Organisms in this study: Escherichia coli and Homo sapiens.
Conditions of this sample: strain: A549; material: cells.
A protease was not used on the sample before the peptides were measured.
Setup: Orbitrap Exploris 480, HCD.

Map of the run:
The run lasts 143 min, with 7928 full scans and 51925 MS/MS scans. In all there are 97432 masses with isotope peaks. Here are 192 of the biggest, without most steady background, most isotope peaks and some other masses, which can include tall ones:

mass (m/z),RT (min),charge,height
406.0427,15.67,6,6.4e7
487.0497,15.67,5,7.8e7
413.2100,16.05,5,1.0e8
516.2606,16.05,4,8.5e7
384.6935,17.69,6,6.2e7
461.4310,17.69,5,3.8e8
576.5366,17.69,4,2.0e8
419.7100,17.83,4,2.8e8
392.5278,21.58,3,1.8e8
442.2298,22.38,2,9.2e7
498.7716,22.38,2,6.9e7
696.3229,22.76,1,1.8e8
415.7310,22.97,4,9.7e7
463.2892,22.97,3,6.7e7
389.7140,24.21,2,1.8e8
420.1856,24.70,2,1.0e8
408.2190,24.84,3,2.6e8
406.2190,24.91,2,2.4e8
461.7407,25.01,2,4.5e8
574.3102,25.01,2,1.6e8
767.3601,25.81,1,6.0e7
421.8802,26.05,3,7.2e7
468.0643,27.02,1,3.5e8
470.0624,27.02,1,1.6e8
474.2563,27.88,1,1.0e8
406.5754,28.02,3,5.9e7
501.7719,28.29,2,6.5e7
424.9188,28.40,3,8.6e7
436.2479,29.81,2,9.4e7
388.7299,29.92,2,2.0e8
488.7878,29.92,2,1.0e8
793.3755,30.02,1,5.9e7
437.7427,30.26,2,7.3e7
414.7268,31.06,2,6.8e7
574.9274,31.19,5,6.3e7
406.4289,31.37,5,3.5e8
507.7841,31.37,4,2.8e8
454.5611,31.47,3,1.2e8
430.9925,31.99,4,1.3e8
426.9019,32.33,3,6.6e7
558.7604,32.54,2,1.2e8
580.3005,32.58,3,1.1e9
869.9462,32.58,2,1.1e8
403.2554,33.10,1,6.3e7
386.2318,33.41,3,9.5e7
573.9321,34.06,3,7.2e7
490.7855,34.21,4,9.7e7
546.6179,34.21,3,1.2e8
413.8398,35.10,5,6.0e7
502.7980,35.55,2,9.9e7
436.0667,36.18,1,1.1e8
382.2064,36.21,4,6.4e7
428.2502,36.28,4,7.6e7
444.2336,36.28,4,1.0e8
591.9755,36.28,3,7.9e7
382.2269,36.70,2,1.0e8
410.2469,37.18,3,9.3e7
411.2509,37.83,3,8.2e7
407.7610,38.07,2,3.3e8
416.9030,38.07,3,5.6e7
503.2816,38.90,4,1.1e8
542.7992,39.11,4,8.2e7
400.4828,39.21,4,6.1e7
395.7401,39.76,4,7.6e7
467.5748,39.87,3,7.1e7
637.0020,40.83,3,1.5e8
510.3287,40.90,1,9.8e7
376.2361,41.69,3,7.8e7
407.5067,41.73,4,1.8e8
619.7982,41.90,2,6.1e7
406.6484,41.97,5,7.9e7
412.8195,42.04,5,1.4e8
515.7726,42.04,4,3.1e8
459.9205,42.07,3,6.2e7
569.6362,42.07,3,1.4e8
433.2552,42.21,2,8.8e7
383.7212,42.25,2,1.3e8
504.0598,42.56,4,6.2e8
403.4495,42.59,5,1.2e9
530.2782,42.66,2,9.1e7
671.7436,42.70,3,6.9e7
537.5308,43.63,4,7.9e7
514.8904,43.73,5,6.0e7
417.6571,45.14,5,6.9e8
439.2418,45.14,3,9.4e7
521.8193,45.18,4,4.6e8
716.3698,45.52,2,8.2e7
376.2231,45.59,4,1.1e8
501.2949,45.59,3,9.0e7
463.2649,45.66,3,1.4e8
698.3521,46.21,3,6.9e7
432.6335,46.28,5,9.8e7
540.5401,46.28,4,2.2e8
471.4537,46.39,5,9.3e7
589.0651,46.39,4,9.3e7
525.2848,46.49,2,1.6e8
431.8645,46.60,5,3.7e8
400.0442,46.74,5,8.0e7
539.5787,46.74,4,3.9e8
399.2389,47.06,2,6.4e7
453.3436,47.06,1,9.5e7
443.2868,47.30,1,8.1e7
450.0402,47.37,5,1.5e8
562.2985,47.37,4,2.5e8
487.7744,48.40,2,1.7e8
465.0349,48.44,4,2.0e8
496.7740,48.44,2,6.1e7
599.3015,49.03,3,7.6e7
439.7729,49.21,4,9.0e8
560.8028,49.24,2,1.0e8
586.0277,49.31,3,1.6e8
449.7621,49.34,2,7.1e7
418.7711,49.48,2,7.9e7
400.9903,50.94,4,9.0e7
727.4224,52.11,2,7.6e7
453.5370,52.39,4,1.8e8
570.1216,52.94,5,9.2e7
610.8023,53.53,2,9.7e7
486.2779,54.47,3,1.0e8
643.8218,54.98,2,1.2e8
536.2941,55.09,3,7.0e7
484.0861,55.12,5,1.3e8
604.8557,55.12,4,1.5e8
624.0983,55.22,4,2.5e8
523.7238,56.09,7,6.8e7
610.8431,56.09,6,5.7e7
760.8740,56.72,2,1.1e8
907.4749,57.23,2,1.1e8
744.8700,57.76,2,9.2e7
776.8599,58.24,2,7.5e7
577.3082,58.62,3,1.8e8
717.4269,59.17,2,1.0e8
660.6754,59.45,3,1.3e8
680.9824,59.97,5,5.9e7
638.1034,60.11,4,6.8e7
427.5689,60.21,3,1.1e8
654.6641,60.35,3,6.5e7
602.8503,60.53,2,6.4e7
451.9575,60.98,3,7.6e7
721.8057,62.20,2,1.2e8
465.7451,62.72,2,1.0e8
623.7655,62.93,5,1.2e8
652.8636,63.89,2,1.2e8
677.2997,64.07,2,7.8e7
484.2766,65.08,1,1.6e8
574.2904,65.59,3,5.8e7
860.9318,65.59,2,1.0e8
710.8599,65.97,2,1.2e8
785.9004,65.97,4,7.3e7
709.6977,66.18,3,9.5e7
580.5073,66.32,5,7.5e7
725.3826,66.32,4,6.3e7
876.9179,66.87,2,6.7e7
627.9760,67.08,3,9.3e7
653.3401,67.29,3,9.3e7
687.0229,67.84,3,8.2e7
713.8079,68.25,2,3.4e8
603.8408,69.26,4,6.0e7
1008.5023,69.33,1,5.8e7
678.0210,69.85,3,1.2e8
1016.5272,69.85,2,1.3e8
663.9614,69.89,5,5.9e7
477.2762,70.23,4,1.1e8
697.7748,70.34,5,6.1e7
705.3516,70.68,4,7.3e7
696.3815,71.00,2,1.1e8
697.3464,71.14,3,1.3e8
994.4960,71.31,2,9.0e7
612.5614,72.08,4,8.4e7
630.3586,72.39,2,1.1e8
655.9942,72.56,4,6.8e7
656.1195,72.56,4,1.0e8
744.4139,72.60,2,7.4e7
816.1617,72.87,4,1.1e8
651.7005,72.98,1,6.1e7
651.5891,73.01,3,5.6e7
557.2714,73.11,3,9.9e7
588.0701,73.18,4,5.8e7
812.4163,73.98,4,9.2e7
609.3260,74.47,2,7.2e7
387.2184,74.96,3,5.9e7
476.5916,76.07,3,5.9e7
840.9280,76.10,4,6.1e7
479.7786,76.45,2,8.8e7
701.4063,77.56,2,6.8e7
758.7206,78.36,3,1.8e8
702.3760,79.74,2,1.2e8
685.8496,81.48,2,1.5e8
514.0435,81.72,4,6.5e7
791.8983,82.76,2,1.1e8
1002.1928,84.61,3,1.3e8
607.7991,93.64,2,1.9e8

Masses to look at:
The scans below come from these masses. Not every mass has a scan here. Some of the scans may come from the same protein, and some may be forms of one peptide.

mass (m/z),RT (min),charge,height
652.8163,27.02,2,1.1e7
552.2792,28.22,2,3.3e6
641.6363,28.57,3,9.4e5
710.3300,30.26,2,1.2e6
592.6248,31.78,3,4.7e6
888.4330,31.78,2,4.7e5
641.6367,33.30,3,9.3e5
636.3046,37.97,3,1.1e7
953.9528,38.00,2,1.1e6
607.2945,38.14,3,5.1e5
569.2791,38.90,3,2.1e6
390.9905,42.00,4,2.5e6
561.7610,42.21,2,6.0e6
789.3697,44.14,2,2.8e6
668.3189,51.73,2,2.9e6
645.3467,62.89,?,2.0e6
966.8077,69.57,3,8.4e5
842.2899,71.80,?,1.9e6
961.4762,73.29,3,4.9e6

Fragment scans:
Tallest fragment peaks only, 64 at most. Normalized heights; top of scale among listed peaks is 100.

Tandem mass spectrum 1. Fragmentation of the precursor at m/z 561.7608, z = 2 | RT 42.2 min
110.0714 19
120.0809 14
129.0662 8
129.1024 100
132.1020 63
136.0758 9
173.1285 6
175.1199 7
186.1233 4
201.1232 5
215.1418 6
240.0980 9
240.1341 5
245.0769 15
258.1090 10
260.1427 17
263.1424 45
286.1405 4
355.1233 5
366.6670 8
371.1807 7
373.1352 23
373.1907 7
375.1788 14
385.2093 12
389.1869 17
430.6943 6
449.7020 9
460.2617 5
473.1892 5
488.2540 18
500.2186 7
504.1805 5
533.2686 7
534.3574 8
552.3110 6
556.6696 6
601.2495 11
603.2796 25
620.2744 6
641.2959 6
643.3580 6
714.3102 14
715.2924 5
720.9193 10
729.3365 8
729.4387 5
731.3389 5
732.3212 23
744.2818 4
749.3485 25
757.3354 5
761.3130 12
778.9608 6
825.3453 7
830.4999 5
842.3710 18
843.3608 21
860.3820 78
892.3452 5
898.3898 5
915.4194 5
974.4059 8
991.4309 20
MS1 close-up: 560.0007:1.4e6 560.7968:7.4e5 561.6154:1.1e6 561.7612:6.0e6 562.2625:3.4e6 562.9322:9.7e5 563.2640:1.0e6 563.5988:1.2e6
Candidate sequences:
* MKEVDEQML (98%)
Assignments: 132.1020 [y1], 263.1424 [y2], 260.1427 [b2], 389.1869 [b3], 488.2540 [b4], 603.2796 [b5], 732.3212 [b6], 366.6670 [b6²⁺], 860.3820 [b7], 430.6943 [b7²⁺], 991.4309 [b8], 373.1907 [y3-H2O], 714.3102 [b6-H2O], 715.2924 [b6-NH3], 842.3710 [b7-H2O], 843.3608 [b7-NH3], 460.2617 [a4], 240.0980 [internal EQ-H2O], 245.0769 [internal DE], 258.1090 [internal EQ], 355.1233 [internal DEQ-H2O], 373.1352 [internal DEQ], 473.1892 [internal EVDE]

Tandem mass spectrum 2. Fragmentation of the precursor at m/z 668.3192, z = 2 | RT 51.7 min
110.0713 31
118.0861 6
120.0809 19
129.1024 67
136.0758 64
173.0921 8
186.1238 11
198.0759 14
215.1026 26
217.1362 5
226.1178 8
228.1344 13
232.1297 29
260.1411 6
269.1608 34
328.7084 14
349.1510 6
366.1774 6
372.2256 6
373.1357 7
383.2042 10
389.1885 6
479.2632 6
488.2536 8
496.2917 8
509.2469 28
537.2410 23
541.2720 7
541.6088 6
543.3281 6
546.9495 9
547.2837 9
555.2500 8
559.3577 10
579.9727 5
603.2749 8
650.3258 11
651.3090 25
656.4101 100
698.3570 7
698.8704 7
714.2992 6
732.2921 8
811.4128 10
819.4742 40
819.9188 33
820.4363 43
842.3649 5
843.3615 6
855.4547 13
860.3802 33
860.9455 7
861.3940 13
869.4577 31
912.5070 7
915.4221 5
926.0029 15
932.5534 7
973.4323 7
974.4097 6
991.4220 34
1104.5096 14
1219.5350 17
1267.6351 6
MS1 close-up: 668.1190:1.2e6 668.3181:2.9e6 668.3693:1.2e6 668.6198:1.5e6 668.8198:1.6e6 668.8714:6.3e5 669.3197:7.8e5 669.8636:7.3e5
Compared with scan 1, this peptide measures about 213.12 Da heavier. Shared peaks include scan 1's b2, b3, b4, b5, b7 and b8.
Candidate sequences:
* MKEVDEQMLNV (99%)
Assignments: 118.0861 [y1], 232.1297 [y2], 260.1411 [b2], 389.1885 [b3], 488.2536 [b4], 603.2749 [b5], 860.3802 [b7], 991.4220 [b8], 1104.5096 [b9], 215.1026 [y2-NH3], 842.3649 [b7-H2O], 843.3615 [b7-NH3], 974.4097 [b8-NH3]

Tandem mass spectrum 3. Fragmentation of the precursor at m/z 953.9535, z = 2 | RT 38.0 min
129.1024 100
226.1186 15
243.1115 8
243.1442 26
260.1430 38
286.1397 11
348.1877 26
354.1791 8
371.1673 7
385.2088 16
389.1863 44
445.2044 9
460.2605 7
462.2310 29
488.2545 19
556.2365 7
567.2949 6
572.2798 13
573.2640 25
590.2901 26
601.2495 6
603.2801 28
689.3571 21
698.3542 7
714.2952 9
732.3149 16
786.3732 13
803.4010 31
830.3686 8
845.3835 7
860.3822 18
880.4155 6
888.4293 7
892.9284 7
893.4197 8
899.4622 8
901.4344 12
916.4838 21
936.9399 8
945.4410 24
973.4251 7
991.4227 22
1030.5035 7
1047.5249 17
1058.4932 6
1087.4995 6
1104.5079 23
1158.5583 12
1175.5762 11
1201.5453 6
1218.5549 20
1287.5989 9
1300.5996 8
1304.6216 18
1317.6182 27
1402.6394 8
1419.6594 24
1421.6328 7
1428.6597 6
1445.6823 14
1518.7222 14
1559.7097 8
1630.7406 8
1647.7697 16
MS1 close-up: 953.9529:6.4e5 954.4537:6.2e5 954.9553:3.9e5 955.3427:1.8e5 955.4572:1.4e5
Compared with scan 2, the neutral mass is about 571.27 Da heavier. Recurring here: that scan's b2, b3, b4, b5, b7, b8 and b9. Shifted by that mass: that scan's y1 to 689.3571 (y6 here), y2 to 803.4010 (y7 here).
Candidate sequences:
* MKEVDEQMLNVQNKNS (99%)
Assignments: 348.1877 [y3], 462.2310 [y4], 590.2901 [y5], 689.3571 [y6], 803.4010 [y7], 916.4838 [y8], 1047.5249 [y9], 1175.5762 [y10], 1304.6216 [y11], 1419.6594 [y12], 1518.7222 [y13], 1647.7697 [y14], 888.4293 [y15²⁺], 260.1430 [b2], 389.1863 [b3], 488.2545 [b4], 603.2801 [b5], 860.3822 [b7], 991.4227 [b8], 1104.5079 [b9], 1218.5549 [b10], 1317.6182 [b11], 1445.6823 [b12], 1559.7097 [b13], 901.4344 [b15²⁺], 445.2044 [y4-NH3], 572.2798 [y5-H2O], 573.2640 [y5-NH3], 786.3732 [y7-NH3], 899.4622 [y8-NH3], 1030.5035 [y9-NH3], 1158.5583 [y10-NH3], 1287.5989 [y11-NH3], 1402.6394 [y12-NH3], 1630.7406 [y14-NH3], 1300.5996 [b11-NH3], 1428.6597 [b12-NH3], 460.2605 [a4], 945.4410 [precursor-NH3²⁺], 243.1442 [internal NK]

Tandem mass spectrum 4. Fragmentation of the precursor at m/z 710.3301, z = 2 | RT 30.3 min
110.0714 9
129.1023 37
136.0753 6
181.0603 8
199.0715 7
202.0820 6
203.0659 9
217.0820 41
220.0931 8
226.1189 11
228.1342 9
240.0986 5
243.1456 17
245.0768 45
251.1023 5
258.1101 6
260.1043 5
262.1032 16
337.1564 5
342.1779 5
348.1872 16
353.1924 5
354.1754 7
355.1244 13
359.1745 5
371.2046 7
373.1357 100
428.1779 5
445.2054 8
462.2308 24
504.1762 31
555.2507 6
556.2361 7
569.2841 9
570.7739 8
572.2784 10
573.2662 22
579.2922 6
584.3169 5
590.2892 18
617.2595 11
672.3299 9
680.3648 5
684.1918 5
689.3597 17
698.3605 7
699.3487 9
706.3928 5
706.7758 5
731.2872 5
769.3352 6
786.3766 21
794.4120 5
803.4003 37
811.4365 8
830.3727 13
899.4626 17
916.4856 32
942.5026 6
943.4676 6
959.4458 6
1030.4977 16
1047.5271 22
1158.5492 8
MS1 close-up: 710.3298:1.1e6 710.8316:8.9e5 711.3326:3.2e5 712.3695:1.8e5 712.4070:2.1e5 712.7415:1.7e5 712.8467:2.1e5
Compared with scan 3, this peptide measures about 487.25 Da lighter. The peaks in common include scan 3's y3, y4, y5, y6, y7, y8 and y9. Moved by the same mass: that scan's b7 to 373.1357 (b3 here), b8 to 504.1762 (b4 here), b9 to 617.2595 (b5 here), b11 to 830.3727 (b7 here).
Candidate sequences:
* DEQMLNVQNKNS (99%)
Assignments: 220.0931 [y2], 348.1872 [y3], 462.2308 [y4], 590.2892 [y5], 689.3597 [y6], 803.4003 [y7], 916.4856 [y8], 1047.5271 [y9], 245.0768 [b2], 373.1357 [b3], 504.1762 [b4], 617.2595 [b5], 830.3727 [b7], 202.0820 [y2-H2O], 203.0659 [y2-NH3], 445.2054 [y4-NH3], 572.2784 [y5-H2O], 573.2662 [y5-NH3], 672.3299 [y6-NH3], 786.3766 [y7-NH3], 899.4626 [y8-NH3], 1030.4977 [y9-NH3], 1158.5492 [y10-NH3], 579.2922 [y10-H2O²⁺], 355.1244 [b3-H2O], 217.0820 [a2], 228.1342 [internal LN], 240.0986 [internal EQ-H2O], 243.1456 [internal NK], 258.1101 [internal EQ], 260.1043 [internal QM], 342.1779 [internal NVQ], 359.1745 [internal MLN], 371.2046 [internal QNK]

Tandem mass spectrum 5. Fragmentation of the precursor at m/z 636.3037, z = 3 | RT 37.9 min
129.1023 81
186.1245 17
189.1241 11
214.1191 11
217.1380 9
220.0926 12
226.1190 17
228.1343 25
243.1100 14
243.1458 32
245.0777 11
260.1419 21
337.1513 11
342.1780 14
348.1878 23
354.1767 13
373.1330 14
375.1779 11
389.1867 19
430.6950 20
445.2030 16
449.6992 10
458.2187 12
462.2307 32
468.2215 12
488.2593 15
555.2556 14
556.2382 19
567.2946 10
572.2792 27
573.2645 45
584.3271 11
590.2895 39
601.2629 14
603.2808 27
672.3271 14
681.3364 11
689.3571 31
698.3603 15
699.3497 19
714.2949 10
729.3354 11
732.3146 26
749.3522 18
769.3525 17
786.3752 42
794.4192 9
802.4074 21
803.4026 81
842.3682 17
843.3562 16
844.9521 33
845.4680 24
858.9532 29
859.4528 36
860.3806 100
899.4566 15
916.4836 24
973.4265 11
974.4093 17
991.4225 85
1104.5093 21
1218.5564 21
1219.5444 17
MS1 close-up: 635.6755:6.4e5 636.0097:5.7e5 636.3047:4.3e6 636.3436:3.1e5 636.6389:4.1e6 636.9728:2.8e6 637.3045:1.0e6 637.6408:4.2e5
Same neutral mass as scan 3, in a different charge state and at about the same time. Recurring here: that scan's b9, b10, y3, y4, y5, y6, y7 and y8.
Candidate sequences:
* MKEVDEQMLNVQNKNS (98%)
Assignments: 220.0926 [y2], 348.1878 [y3], 462.2307 [y4], 590.2895 [y5], 689.3571 [y6], 803.4026 [y7], 916.4836 [y8], 260.1419 [b2], 389.1867 [b3], 488.2593 [b4], 603.2808 [b5], 860.3806 [b7], 430.6950 [b7²⁺], 991.4225 [b8], 1104.5093 [b9], 1218.5564 [b10], 445.2030 [y4-NH3], 572.2792 [y5-H2O], 573.2645 [y5-NH3], 672.3271 [y6-NH3], 786.3752 [y7-NH3], 899.4566 [y8-NH3], 842.3682 [b7-H2O], 843.3562 [b7-NH3], 601.2629 [b10-NH3²⁺], 186.1245 [internal NV-CO], 214.1191 [internal NV], 228.1343 [internal LN], 243.1100 [internal QN], 243.1458 [internal NK], 245.0777 [internal DE], 342.1780 [internal NVQ], 373.1330 [internal DEQ]

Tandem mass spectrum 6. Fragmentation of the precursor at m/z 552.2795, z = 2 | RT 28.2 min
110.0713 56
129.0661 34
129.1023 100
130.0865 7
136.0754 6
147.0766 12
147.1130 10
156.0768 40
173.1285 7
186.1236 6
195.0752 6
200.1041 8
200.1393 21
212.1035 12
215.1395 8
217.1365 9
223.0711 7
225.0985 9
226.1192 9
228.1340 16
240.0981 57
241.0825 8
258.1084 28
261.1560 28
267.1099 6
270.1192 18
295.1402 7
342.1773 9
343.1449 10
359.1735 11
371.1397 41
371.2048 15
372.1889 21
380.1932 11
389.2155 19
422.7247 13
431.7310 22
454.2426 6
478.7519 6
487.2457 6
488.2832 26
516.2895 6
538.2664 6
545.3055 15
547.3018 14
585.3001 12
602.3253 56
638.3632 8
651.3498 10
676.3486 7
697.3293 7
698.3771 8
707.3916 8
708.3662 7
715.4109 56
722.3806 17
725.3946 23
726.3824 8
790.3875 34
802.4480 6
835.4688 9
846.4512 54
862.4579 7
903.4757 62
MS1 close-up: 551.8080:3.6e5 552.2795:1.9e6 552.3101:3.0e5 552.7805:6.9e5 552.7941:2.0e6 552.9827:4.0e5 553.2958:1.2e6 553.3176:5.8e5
Candidate sequences:
* EQMLNVQNK (99%)
Assignments: 147.1130 [y1], 261.1560 [y2], 389.2155 [y3], 488.2832 [y4], 602.3253 [y5], 715.4109 [y6], 846.4512 [y7], 258.1084 [b2], 129.1023 [y1-H2O], 130.0865 [y1-NH3], 371.2048 [y3-H2O], 372.1889 [y3-NH3], 585.3001 [y5-NH3], 698.3771 [y6-NH3], 240.0981 [b2-H2O], 241.0825 [b2-NH3], 371.1397 [b3-H2O], 697.3293 [b6-H2O], 342.1773 [internal NVQ], 359.1735 [internal MLN]

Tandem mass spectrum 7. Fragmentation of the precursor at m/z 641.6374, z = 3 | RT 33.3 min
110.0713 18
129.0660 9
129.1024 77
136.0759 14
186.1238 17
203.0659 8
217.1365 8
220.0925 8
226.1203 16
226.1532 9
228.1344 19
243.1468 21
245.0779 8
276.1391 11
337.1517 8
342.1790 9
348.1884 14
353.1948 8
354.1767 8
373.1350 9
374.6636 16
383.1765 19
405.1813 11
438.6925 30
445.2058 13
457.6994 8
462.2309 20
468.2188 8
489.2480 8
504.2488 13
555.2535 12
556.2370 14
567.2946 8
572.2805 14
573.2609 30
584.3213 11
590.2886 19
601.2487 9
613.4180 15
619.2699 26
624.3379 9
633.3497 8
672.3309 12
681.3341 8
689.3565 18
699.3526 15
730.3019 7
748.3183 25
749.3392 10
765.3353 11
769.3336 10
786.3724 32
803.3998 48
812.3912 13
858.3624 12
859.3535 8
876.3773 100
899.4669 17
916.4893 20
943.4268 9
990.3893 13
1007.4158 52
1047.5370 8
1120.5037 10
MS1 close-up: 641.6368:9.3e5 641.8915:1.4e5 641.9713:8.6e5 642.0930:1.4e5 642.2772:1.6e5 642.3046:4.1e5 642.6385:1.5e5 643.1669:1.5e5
Relative to scan 3, the neutral mass is about 16.00 Da heavier. The peaks in common include scan 3's y3, y4, y5, y6, y7, y8 and y9. Shifted by that mass: that scan's b2 to 276.1391, b3 to 405.1813, b4 to 504.2488, b5 to 619.2699, b7 to 876.3773.
Candidate sequences:
* M(+15.99)KEVDEQMLNVQNKNS (98%)
Assignments: 220.0925 [y2], 348.1884 [y3], 462.2309 [y4], 590.2886 [y5], 689.3565 [y6], 803.3998 [y7], 916.4893 [y8], 1047.5370 [y9], 276.1391 [b2], 405.1813 [b3], 504.2488 [b4], 619.2699 [b5], 748.3183 [b6], 374.6636 [b6²⁺], 876.3773 [b7], 438.6925 [b7²⁺], 1007.4158 [b8], 1120.5037 [b9], 203.0659 [y2-NH3], 445.2058 [y4-NH3], 572.2805 [y5-H2O], 573.2609 [y5-NH3], 672.3309 [y6-NH3], 786.3724 [y7-NH3], 899.4669 [y8-NH3], 730.3019 [b6-H2O], 858.3624 [b7-H2O], 859.3535 [b7-NH3], 990.3893 [b8-NH3], 228.1344 [internal LN], 243.1468 [internal NK], 245.0779 [internal DE], 342.1790 [internal NVQ], 373.1350 [internal DEQ]

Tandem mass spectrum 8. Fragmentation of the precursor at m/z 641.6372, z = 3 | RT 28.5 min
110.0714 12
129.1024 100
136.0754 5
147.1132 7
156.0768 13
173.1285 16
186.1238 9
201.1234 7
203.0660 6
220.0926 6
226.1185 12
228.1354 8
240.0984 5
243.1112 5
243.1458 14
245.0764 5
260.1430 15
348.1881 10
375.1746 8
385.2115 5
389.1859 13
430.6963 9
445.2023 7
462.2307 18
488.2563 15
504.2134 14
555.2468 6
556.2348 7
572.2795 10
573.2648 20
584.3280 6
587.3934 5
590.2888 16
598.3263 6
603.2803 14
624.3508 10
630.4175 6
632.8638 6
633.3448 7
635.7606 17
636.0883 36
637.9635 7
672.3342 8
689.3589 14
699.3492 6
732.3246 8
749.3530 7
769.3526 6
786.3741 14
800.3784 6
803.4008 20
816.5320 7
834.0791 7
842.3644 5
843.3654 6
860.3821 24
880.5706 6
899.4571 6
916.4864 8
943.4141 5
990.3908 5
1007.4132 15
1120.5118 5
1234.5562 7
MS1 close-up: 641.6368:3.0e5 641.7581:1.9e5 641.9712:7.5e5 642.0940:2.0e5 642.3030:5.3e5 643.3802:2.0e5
The same precursor as scan 7, but 5 min earlier. A modification may sit on another residue here, which would move the fragments between the two sites. Recurring here: scan 7's b9, y2, y3, y4, y5, y6, y7 and y8.
Candidate sequences:
* MKEVDEQM(+15.99)LNVQNKNS (98%)
Assignments: 220.0926 [y2], 348.1881 [y3], 462.2307 [y4], 590.2888 [y5], 689.3589 [y6], 803.4008 [y7], 916.4864 [y8], 260.1430 [b2], 389.1859 [b3], 488.2563 [b4], 603.2803 [b5], 732.3246 [b6], 860.3821 [b7], 430.6963 [b7²⁺], 1007.4132 [b8], 504.2134 [b8²⁺], 1120.5118 [b9], 1234.5562 [b10], 203.0660 [y2-NH3], 445.2023 [y4-NH3], 572.2795 [y5-H2O], 573.2648 [y5-NH3], 672.3342 [y6-NH3], 786.3741 [y7-NH3], 899.4571 [y8-NH3], 842.3644 [b7-H2O], 943.4141 [b8-CH4SO], 990.3908 [b8-NH3], 228.1354 [internal LN], 243.1112 [internal QN], 243.1458 [internal NK], 245.0764 [internal DE]

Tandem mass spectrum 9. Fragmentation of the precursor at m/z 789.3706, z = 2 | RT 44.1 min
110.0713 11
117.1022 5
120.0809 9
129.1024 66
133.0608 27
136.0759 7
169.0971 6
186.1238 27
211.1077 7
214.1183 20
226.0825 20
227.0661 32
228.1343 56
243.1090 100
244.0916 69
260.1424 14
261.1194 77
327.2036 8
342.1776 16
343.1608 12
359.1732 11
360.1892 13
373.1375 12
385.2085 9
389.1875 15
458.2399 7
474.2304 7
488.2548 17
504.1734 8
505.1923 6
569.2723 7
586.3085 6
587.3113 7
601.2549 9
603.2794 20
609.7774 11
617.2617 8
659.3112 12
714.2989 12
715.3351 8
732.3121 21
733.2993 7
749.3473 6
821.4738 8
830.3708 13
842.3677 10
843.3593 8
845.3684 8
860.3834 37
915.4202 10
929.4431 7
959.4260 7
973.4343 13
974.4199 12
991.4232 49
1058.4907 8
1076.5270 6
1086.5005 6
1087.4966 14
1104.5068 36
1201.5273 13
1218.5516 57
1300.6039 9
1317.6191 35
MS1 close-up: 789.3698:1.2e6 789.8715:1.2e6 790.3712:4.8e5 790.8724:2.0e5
Compared with scan 2, the neutral mass is about 242.10 Da heavier. Recurring here: scan 2's b2, b3, b4, b5, b7, b8 and b9. Moved by the same mass: scan 2's y1 to 360.1892 (y3 here), y2 to 474.2304 (y4 here).
Candidate sequences:
* MKEVDEQMLNVQN (98%)
Assignments: 133.0608 [y1], 261.1194 [y2], 360.1892 [y3], 474.2304 [y4], 587.3113 [y5], 260.1424 [b2], 389.1875 [b3], 488.2548 [b4], 603.2794 [b5], 860.3834 [b7], 991.4232 [b8], 1104.5068 [b9], 1218.5516 [b10], 609.7774 [b10²⁺], 1317.6191 [b11], 659.3112 [b11²⁺], 243.1090 [y2-H2O], 244.0916 [y2-NH3], 342.1776 [y3-H2O], 343.1608 [y3-NH3], 715.3351 [y12-NH3²⁺], 842.3677 [b7-H2O], 843.3593 [b7-NH3], 1086.5005 [b9-H2O], 1201.5273 [b10-NH3], 1300.6039 [b11-NH3], 186.1238 [internal NV-CO], 214.1183 [internal NV], 228.1343 [internal LN], 327.2036 [internal LNV], 359.1732 [internal MLN], 373.1375 [internal DEQ], 458.2399 [internal MLNV], 504.1734 [internal DEQM]

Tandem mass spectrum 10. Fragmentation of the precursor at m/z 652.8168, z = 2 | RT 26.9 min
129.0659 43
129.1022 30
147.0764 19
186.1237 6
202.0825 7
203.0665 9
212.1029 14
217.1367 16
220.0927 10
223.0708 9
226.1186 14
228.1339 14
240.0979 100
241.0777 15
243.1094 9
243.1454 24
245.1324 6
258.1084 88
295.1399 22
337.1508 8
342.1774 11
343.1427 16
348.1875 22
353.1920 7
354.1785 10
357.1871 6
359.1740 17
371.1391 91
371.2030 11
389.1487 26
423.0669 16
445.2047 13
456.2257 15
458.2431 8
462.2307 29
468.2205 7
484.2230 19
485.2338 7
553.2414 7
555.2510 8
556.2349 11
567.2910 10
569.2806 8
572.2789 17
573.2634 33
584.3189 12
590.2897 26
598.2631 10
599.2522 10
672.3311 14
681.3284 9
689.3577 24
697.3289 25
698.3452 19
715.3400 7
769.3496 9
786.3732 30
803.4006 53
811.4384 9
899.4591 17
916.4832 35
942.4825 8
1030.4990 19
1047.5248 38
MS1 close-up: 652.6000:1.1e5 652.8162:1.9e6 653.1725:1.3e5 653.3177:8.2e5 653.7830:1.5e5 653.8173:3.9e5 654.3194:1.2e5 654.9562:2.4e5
Compared with scan 4, this peptide measures about 115.03 Da lighter. Recurring here: that scan's y2, y3, y4, y5, y6, y7, y8 and y9. Moved by the same mass: scan 4's b3 to 258.1084 (b2 here), b4 to 389.1487 (b3 here), b7 to 715.3400 (b6 here).
Candidate sequences:
* EQMLNVQNKNS (99%)
Assignments: 220.0927 [y2], 348.1875 [y3], 462.2307 [y4], 590.2897 [y5], 689.3577 [y6], 803.4006 [y7], 916.4832 [y8], 1047.5248 [y9], 258.1084 [b2], 389.1487 [b3], 715.3400 [b6], 202.0825 [y2-H2O], 203.0665 [y2-NH3], 445.2047 [y4-NH3], 572.2789 [y5-H2O], 573.2634 [y5-NH3], 672.3311 [y6-NH3], 786.3732 [y7-NH3], 899.4591 [y8-NH3], 1030.4990 [y9-NH3], 240.0979 [b2-H2O], 371.1391 [b3-H2O], 484.2230 [b4-H2O], 598.2631 [b5-H2O], 599.2522 [b5-NH3], 697.3289 [b6-H2O], 217.1367 [internal ML-CO], 228.1339 [internal LN], 243.1094 [internal QN], 243.1454 [internal NK], 245.1324 [internal ML], 342.1774 [internal NVQ], 357.1871 [internal NKN], 359.1740 [internal MLN], 371.2030 [internal QNK], 458.2431 [internal MLNV]

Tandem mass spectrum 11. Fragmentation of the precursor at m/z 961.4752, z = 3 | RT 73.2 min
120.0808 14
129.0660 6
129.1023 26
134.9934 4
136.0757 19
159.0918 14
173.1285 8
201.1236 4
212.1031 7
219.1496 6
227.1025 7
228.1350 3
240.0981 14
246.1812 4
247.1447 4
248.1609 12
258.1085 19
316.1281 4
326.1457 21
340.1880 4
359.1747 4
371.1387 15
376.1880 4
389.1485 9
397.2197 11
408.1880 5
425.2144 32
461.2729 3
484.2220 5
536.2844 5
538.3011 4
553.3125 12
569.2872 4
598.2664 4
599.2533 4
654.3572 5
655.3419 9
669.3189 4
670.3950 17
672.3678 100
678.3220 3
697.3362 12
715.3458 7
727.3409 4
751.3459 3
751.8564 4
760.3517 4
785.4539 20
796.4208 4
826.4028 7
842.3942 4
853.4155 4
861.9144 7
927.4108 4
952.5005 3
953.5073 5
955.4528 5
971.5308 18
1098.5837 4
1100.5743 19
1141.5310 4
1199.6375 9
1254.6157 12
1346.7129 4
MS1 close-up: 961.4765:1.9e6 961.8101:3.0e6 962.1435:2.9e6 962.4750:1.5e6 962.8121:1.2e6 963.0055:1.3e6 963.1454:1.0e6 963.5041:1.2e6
Relative to scan 10, the neutral mass is about 1577.78 Da heavier. The peaks in common include that scan's b2, b3 and b6.
Candidate sequences:
* EQMLNVQNKNSSYFVEWIPNNVKT (90%)
Assignments: 248.1609 [y2], 461.2729 [y4], 672.3678 [y6], 785.4539 [y7], 971.5308 [y8], 1100.5743 [y9], 1199.6375 [y10], 1346.7129 [y11], 258.1085 [b2], 389.1485 [b3], 715.3458 [b6], 842.3942 [b14²⁺], 654.3572 [y6-H2O], 655.3419 [y6-NH3], 240.0981 [b2-H2O], 371.1387 [b3-H2O], 484.2220 [b4-H2O], 598.2664 [b5-H2O], 599.2533 [b5-NH3], 697.3362 [b6-H2O], 678.3220 [b12-H2O²⁺], 760.3517 [b13-NH3²⁺], 212.1031 [internal PN], 219.1496 [internal FV-CO], 228.1350 [internal LN], 247.1447 [internal FV], 316.1281 [internal EW], 326.1457 [internal PNN], 359.1747 [internal MLN], 376.1880 [internal FVE], 425.2144 [internal PNNV], 553.3125 [internal PNNVK], 120.0808 [immonium F], 136.0757 [immonium Y], 159.0918 [immonium W]

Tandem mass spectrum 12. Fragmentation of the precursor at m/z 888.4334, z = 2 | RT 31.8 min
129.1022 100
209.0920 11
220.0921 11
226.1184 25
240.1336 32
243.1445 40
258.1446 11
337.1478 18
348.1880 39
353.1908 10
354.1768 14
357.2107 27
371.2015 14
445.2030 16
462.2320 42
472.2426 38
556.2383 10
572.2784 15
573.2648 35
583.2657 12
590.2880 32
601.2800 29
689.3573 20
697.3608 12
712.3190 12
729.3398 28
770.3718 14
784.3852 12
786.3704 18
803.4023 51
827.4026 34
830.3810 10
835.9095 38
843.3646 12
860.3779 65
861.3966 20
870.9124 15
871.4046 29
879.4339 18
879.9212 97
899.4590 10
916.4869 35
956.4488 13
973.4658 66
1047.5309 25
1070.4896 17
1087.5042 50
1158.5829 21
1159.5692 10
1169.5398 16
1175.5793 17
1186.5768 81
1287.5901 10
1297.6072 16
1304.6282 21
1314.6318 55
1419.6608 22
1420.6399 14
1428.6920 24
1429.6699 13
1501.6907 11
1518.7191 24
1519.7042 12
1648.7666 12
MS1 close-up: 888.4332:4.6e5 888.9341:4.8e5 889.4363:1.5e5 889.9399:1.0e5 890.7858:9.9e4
Compared with scan 5, this peptide measures about 131.04 Da lighter. The peaks in common include that scan's y2, y3, y4, y5, y6, y7 and y8. Moved by the same mass: that scan's b3 to 258.1446 (b2 here), b5 to 472.2426 (b4 here), b7 to 729.3398 (b6 here), b8 to 860.3779 (b7 here), b9 to 973.4658 (b8 here).
Candidate sequences:
* KEVDEQMLNVQNKNS (99%)
Assignments: 220.0921 [y2], 348.1880 [y3], 462.2320 [y4], 590.2880 [y5], 689.3573 [y6], 803.4023 [y7], 916.4869 [y8], 1047.5309 [y9], 1175.5793 [y10], 1304.6282 [y11], 1419.6608 [y12], 1518.7191 [y13], 258.1446 [b2], 357.2107 [b3], 472.2426 [b4], 601.2800 [b5], 729.3398 [b6], 860.3779 [b7], 973.4658 [b8], 1087.5042 [b9], 1186.5768 [b10], 1314.6318 [b11], 1428.6920 [b12], 835.9095 [b14²⁺], 445.2030 [y4-NH3], 572.2784 [y5-H2O], 573.2648 [y5-NH3], 786.3704 [y7-NH3], 899.4590 [y8-NH3], 1287.5901 [y11-NH3], 1501.6907 [y13-NH3], 240.1336 [b2-H2O], 583.2657 [b5-H2O], 712.3190 [b6-NH3], 843.3646 [b7-NH3], 956.4488 [b8-NH3], 1070.4896 [b9-NH3], 1169.5398 [b10-NH3], 1297.6072 [b11-NH3], 770.3718 [b13-NH3²⁺], 827.4026 [b14-NH3²⁺], 1158.5829 [a10], 879.4339 [precursor-H2O²⁺], 879.9212 [precursor-NH3²⁺], 243.1445 [internal NK], 371.2015 [internal QNK]

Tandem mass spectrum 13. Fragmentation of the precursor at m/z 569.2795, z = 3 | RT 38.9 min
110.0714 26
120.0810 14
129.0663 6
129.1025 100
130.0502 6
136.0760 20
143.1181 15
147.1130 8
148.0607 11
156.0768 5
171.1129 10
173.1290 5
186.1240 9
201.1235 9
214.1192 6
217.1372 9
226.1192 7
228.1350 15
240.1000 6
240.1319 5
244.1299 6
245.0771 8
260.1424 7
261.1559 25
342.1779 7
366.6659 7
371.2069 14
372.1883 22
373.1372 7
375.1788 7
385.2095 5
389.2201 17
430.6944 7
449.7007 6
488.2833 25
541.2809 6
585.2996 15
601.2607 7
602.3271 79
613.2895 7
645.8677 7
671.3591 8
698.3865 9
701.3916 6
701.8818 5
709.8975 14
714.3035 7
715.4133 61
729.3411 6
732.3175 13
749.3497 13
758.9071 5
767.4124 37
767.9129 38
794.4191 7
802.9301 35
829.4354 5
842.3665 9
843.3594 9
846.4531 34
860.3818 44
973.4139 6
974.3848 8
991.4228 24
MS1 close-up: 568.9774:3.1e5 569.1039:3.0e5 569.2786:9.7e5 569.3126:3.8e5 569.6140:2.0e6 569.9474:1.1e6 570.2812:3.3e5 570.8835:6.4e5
Relative to scan 9, this peptide measures about 128.09 Da heavier. The peaks in common include scan 9's b2, b7 and b8. Shifted by that mass: that scan's y1 to 261.1559 (y2 here), y3 to 488.2833 (y4 here), y4 to 602.3271 (y5 here), y5 to 715.4133 (y6 here).
Candidate sequences:
* MKEVDEQMLNVQNK (99%)
Assignments: 147.1130 [y1], 261.1559 [y2], 488.2833 [y4], 602.3271 [y5], 715.4133 [y6], 846.4531 [y7], 260.1424 [b2], 732.3175 [b6], 366.6659 [b6²⁺], 860.3818 [b7], 430.6944 [b7²⁺], 991.4228 [b8], 129.1025 [y1-H2O], 244.1299 [y2-NH3], 371.2069 [y3-H2O], 372.1883 [y3-NH3], 585.2996 [y5-NH3], 698.3865 [y6-NH3], 842.3665 [b7-H2O], 843.3594 [b7-NH3], 973.4139 [b8-H2O], 601.2607 [b10-NH3²⁺], 186.1240 [internal NV-CO], 214.1192 [internal NV], 228.1350 [internal LN], 245.0771 [internal DE], 342.1779 [internal NVQ], 373.1372 [internal DEQ]

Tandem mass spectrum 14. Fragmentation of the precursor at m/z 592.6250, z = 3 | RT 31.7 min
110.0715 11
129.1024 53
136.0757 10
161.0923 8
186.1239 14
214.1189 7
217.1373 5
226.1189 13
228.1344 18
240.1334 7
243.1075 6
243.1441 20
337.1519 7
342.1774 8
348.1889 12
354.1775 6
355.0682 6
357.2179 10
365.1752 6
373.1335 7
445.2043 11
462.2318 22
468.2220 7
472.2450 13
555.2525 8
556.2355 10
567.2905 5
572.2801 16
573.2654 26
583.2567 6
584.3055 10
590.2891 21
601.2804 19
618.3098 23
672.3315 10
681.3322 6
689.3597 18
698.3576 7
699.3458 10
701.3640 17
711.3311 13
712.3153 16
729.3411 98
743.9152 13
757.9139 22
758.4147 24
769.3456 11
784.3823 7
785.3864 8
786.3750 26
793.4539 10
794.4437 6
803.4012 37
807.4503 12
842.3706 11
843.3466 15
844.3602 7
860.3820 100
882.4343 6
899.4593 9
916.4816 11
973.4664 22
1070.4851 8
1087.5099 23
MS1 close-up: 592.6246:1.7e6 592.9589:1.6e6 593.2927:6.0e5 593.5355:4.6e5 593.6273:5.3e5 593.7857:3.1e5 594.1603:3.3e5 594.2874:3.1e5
Same neutral mass as scan 12, in a different charge state and at about the same time. Shared peaks include scan 12's b8, b9, y3, y4, y5, y6, y7 and y8.
Candidate sequences:
* KEVDEQMLNVQNKNS (99%)
Assignments: 348.1889 [y3], 462.2318 [y4], 590.2891 [y5], 689.3597 [y6], 803.4012 [y7], 916.4816 [y8], 357.2179 [b3], 472.2450 [b4], 601.2804 [b5], 729.3411 [b6], 365.1752 [b6²⁺], 860.3820 [b7], 973.4664 [b8], 1087.5099 [b9], 445.2043 [y4-NH3], 572.2801 [y5-H2O], 573.2654 [y5-NH3], 672.3315 [y6-NH3], 785.3864 [y7-H2O], 786.3750 [y7-NH3], 899.4593 [y8-NH3], 240.1334 [b2-H2O], 711.3311 [b6-H2O], 712.3153 [b6-NH3], 842.3706 [b7-H2O], 1070.4851 [b9-NH3], 186.1239 [internal NV-CO], 214.1189 [internal NV], 228.1344 [internal LN], 243.1075 [internal QN], 243.1441 [internal NK], 342.1774 [internal NVQ], 373.1335 [internal DEQ]

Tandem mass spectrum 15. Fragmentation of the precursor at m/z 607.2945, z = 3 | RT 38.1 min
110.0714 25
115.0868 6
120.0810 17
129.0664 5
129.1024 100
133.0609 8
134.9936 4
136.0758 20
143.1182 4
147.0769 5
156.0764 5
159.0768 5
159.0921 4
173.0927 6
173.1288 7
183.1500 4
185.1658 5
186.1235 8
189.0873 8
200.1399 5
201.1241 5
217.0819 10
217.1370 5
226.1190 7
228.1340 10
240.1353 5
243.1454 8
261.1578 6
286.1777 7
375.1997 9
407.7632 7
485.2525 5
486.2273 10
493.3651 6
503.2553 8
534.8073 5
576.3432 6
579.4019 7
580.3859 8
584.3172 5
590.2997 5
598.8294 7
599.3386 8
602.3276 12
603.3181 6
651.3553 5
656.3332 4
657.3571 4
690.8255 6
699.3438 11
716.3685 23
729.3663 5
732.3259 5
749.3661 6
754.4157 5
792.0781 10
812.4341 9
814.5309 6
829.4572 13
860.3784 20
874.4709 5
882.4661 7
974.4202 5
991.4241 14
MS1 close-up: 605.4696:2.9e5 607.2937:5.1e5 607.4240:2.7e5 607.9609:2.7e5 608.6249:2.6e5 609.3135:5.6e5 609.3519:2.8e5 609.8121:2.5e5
Relative to scan 5, this peptide measures about 87.03 Da lighter. Recurring here: that scan's b7 and b8. Shifted by that mass: that scan's y2 to 133.0609 (y1 here), y3 to 261.1578 (y2 here), y4 to 375.1997 (y3 here), y5 to 503.2553 (y4 here), y6 to 602.3276 (y5 here).
Candidate sequences:
* MKEVDEQMLNVQNKN (99%)
Assignments: 133.0609 [y1], 261.1578 [y2], 375.1997 [y3], 503.2553 [y4], 602.3276 [y5], 716.3685 [y6], 829.4572 [y7], 732.3259 [b6], 860.3784 [b7], 991.4241 [b8], 243.1454 [y2-H2O], 486.2273 [y4-NH3], 699.3438 [y6-NH3], 812.4341 [y7-NH3]

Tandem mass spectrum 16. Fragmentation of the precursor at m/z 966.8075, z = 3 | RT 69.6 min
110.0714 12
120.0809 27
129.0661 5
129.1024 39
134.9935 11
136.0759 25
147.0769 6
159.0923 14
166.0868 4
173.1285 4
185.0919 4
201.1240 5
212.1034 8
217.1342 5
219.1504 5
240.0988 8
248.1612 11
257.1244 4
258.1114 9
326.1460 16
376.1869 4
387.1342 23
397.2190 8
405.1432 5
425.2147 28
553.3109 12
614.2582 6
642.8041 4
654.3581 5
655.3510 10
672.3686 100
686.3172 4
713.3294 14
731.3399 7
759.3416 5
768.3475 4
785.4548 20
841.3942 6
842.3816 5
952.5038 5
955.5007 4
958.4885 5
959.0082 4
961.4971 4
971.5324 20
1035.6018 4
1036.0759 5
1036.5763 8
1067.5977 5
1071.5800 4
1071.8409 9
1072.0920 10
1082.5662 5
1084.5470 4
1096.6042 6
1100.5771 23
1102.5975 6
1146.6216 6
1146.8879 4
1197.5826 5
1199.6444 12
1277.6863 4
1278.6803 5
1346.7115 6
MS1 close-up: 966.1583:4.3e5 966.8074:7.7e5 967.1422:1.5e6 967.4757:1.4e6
Relative to scan 11, the neutral mass is about 16.00 Da heavier. Shared peaks include that scan's b2, y2, y6, y7, y8, y9, y10 and y11. Moved by the same mass: that scan's b3 to 405.1432, b6 to 731.3399.
Candidate sequences:
* EQM(+15.99)LNVQNKNSSYFVEWIPNNVKT (90%)
Assignments: 248.1612 [y2], 672.3686 [y6], 785.4548 [y7], 971.5324 [y8], 1100.5771 [y9], 1199.6444 [y10], 1346.7115 [y11], 1084.5470 [y18²⁺], 258.1114 [b2], 405.1432 [b3], 731.3399 [b6], 654.3581 [y6-H2O], 1082.5662 [y9-H2O], 240.0988 [b2-H2O], 387.1342 [b3-H2O], 614.2582 [b5-H2O], 713.3294 [b6-H2O], 841.3942 [b7-H2O], 642.8041 [b11-H2O²⁺], 686.3172 [b12-H2O²⁺], 768.3475 [b13-NH3²⁺], 212.1034 [internal PN], 326.1460 [internal PNN], 376.1869 [internal FVE], 425.2147 [internal PNNV], 553.3109 [internal PNNVK], 120.0809 [immonium F], 136.0759 [immonium Y], 159.0923 [immonium W]

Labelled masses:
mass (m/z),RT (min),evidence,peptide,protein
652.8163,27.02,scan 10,EQMLNVQNKNS,TUBB (or a close relative)
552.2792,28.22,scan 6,EQMLNVQNK,TUBB (or a close relative)
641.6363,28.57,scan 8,MKEVDEQM(+15.99)LNVQNKNS,TUBB (or a close relative)
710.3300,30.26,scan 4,DEQMLNVQNKNS,TUBB (or a close relative)
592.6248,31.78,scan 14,KEVDEQMLNVQNKNS,TUBB (or a close relative)
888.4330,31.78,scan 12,KEVDEQMLNVQNKNS,TUBB (or a close relative)
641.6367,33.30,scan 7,M(+15.99)KEVDEQMLNVQNKNS,TUBB (or a close relative)
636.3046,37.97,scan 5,MKEVDEQMLNVQNKNS,TUBB (or a close relative)
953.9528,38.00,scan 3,MKEVDEQMLNVQNKNS,TUBB (or a close relative)
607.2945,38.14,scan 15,MKEVDEQMLNVQNKN,TUBB (or a close relative)
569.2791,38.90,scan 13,MKEVDEQMLNVQNK,TUBB (or a close relative)
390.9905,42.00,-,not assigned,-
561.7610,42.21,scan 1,MKEVDEQML,TUBB (or a close relative)
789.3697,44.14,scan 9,MKEVDEQMLNVQN,TUBB (or a close relative)
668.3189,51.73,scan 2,MKEVDEQMLNV,TUBB (or a close relative)
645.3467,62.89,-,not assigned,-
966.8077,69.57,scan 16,EQM(+15.99)LNVQNKNSSYFVEWIPNNVKT,TUBB (or a close relative)
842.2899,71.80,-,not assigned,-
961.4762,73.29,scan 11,EQMLNVQNKNSSYFVEWIPNNVKT,TUBB (or a close relative)

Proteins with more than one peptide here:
- Scans 1, 2, 3, 4, 5, 6, 7, 8, 9, 10, 11, 12, 13, 14, 15 and 16: 11 peptides of Tubulin beta chain (TUBB, P07437). These scans cover residues 323-351 of its 444 residues. Each could also come from a close relative.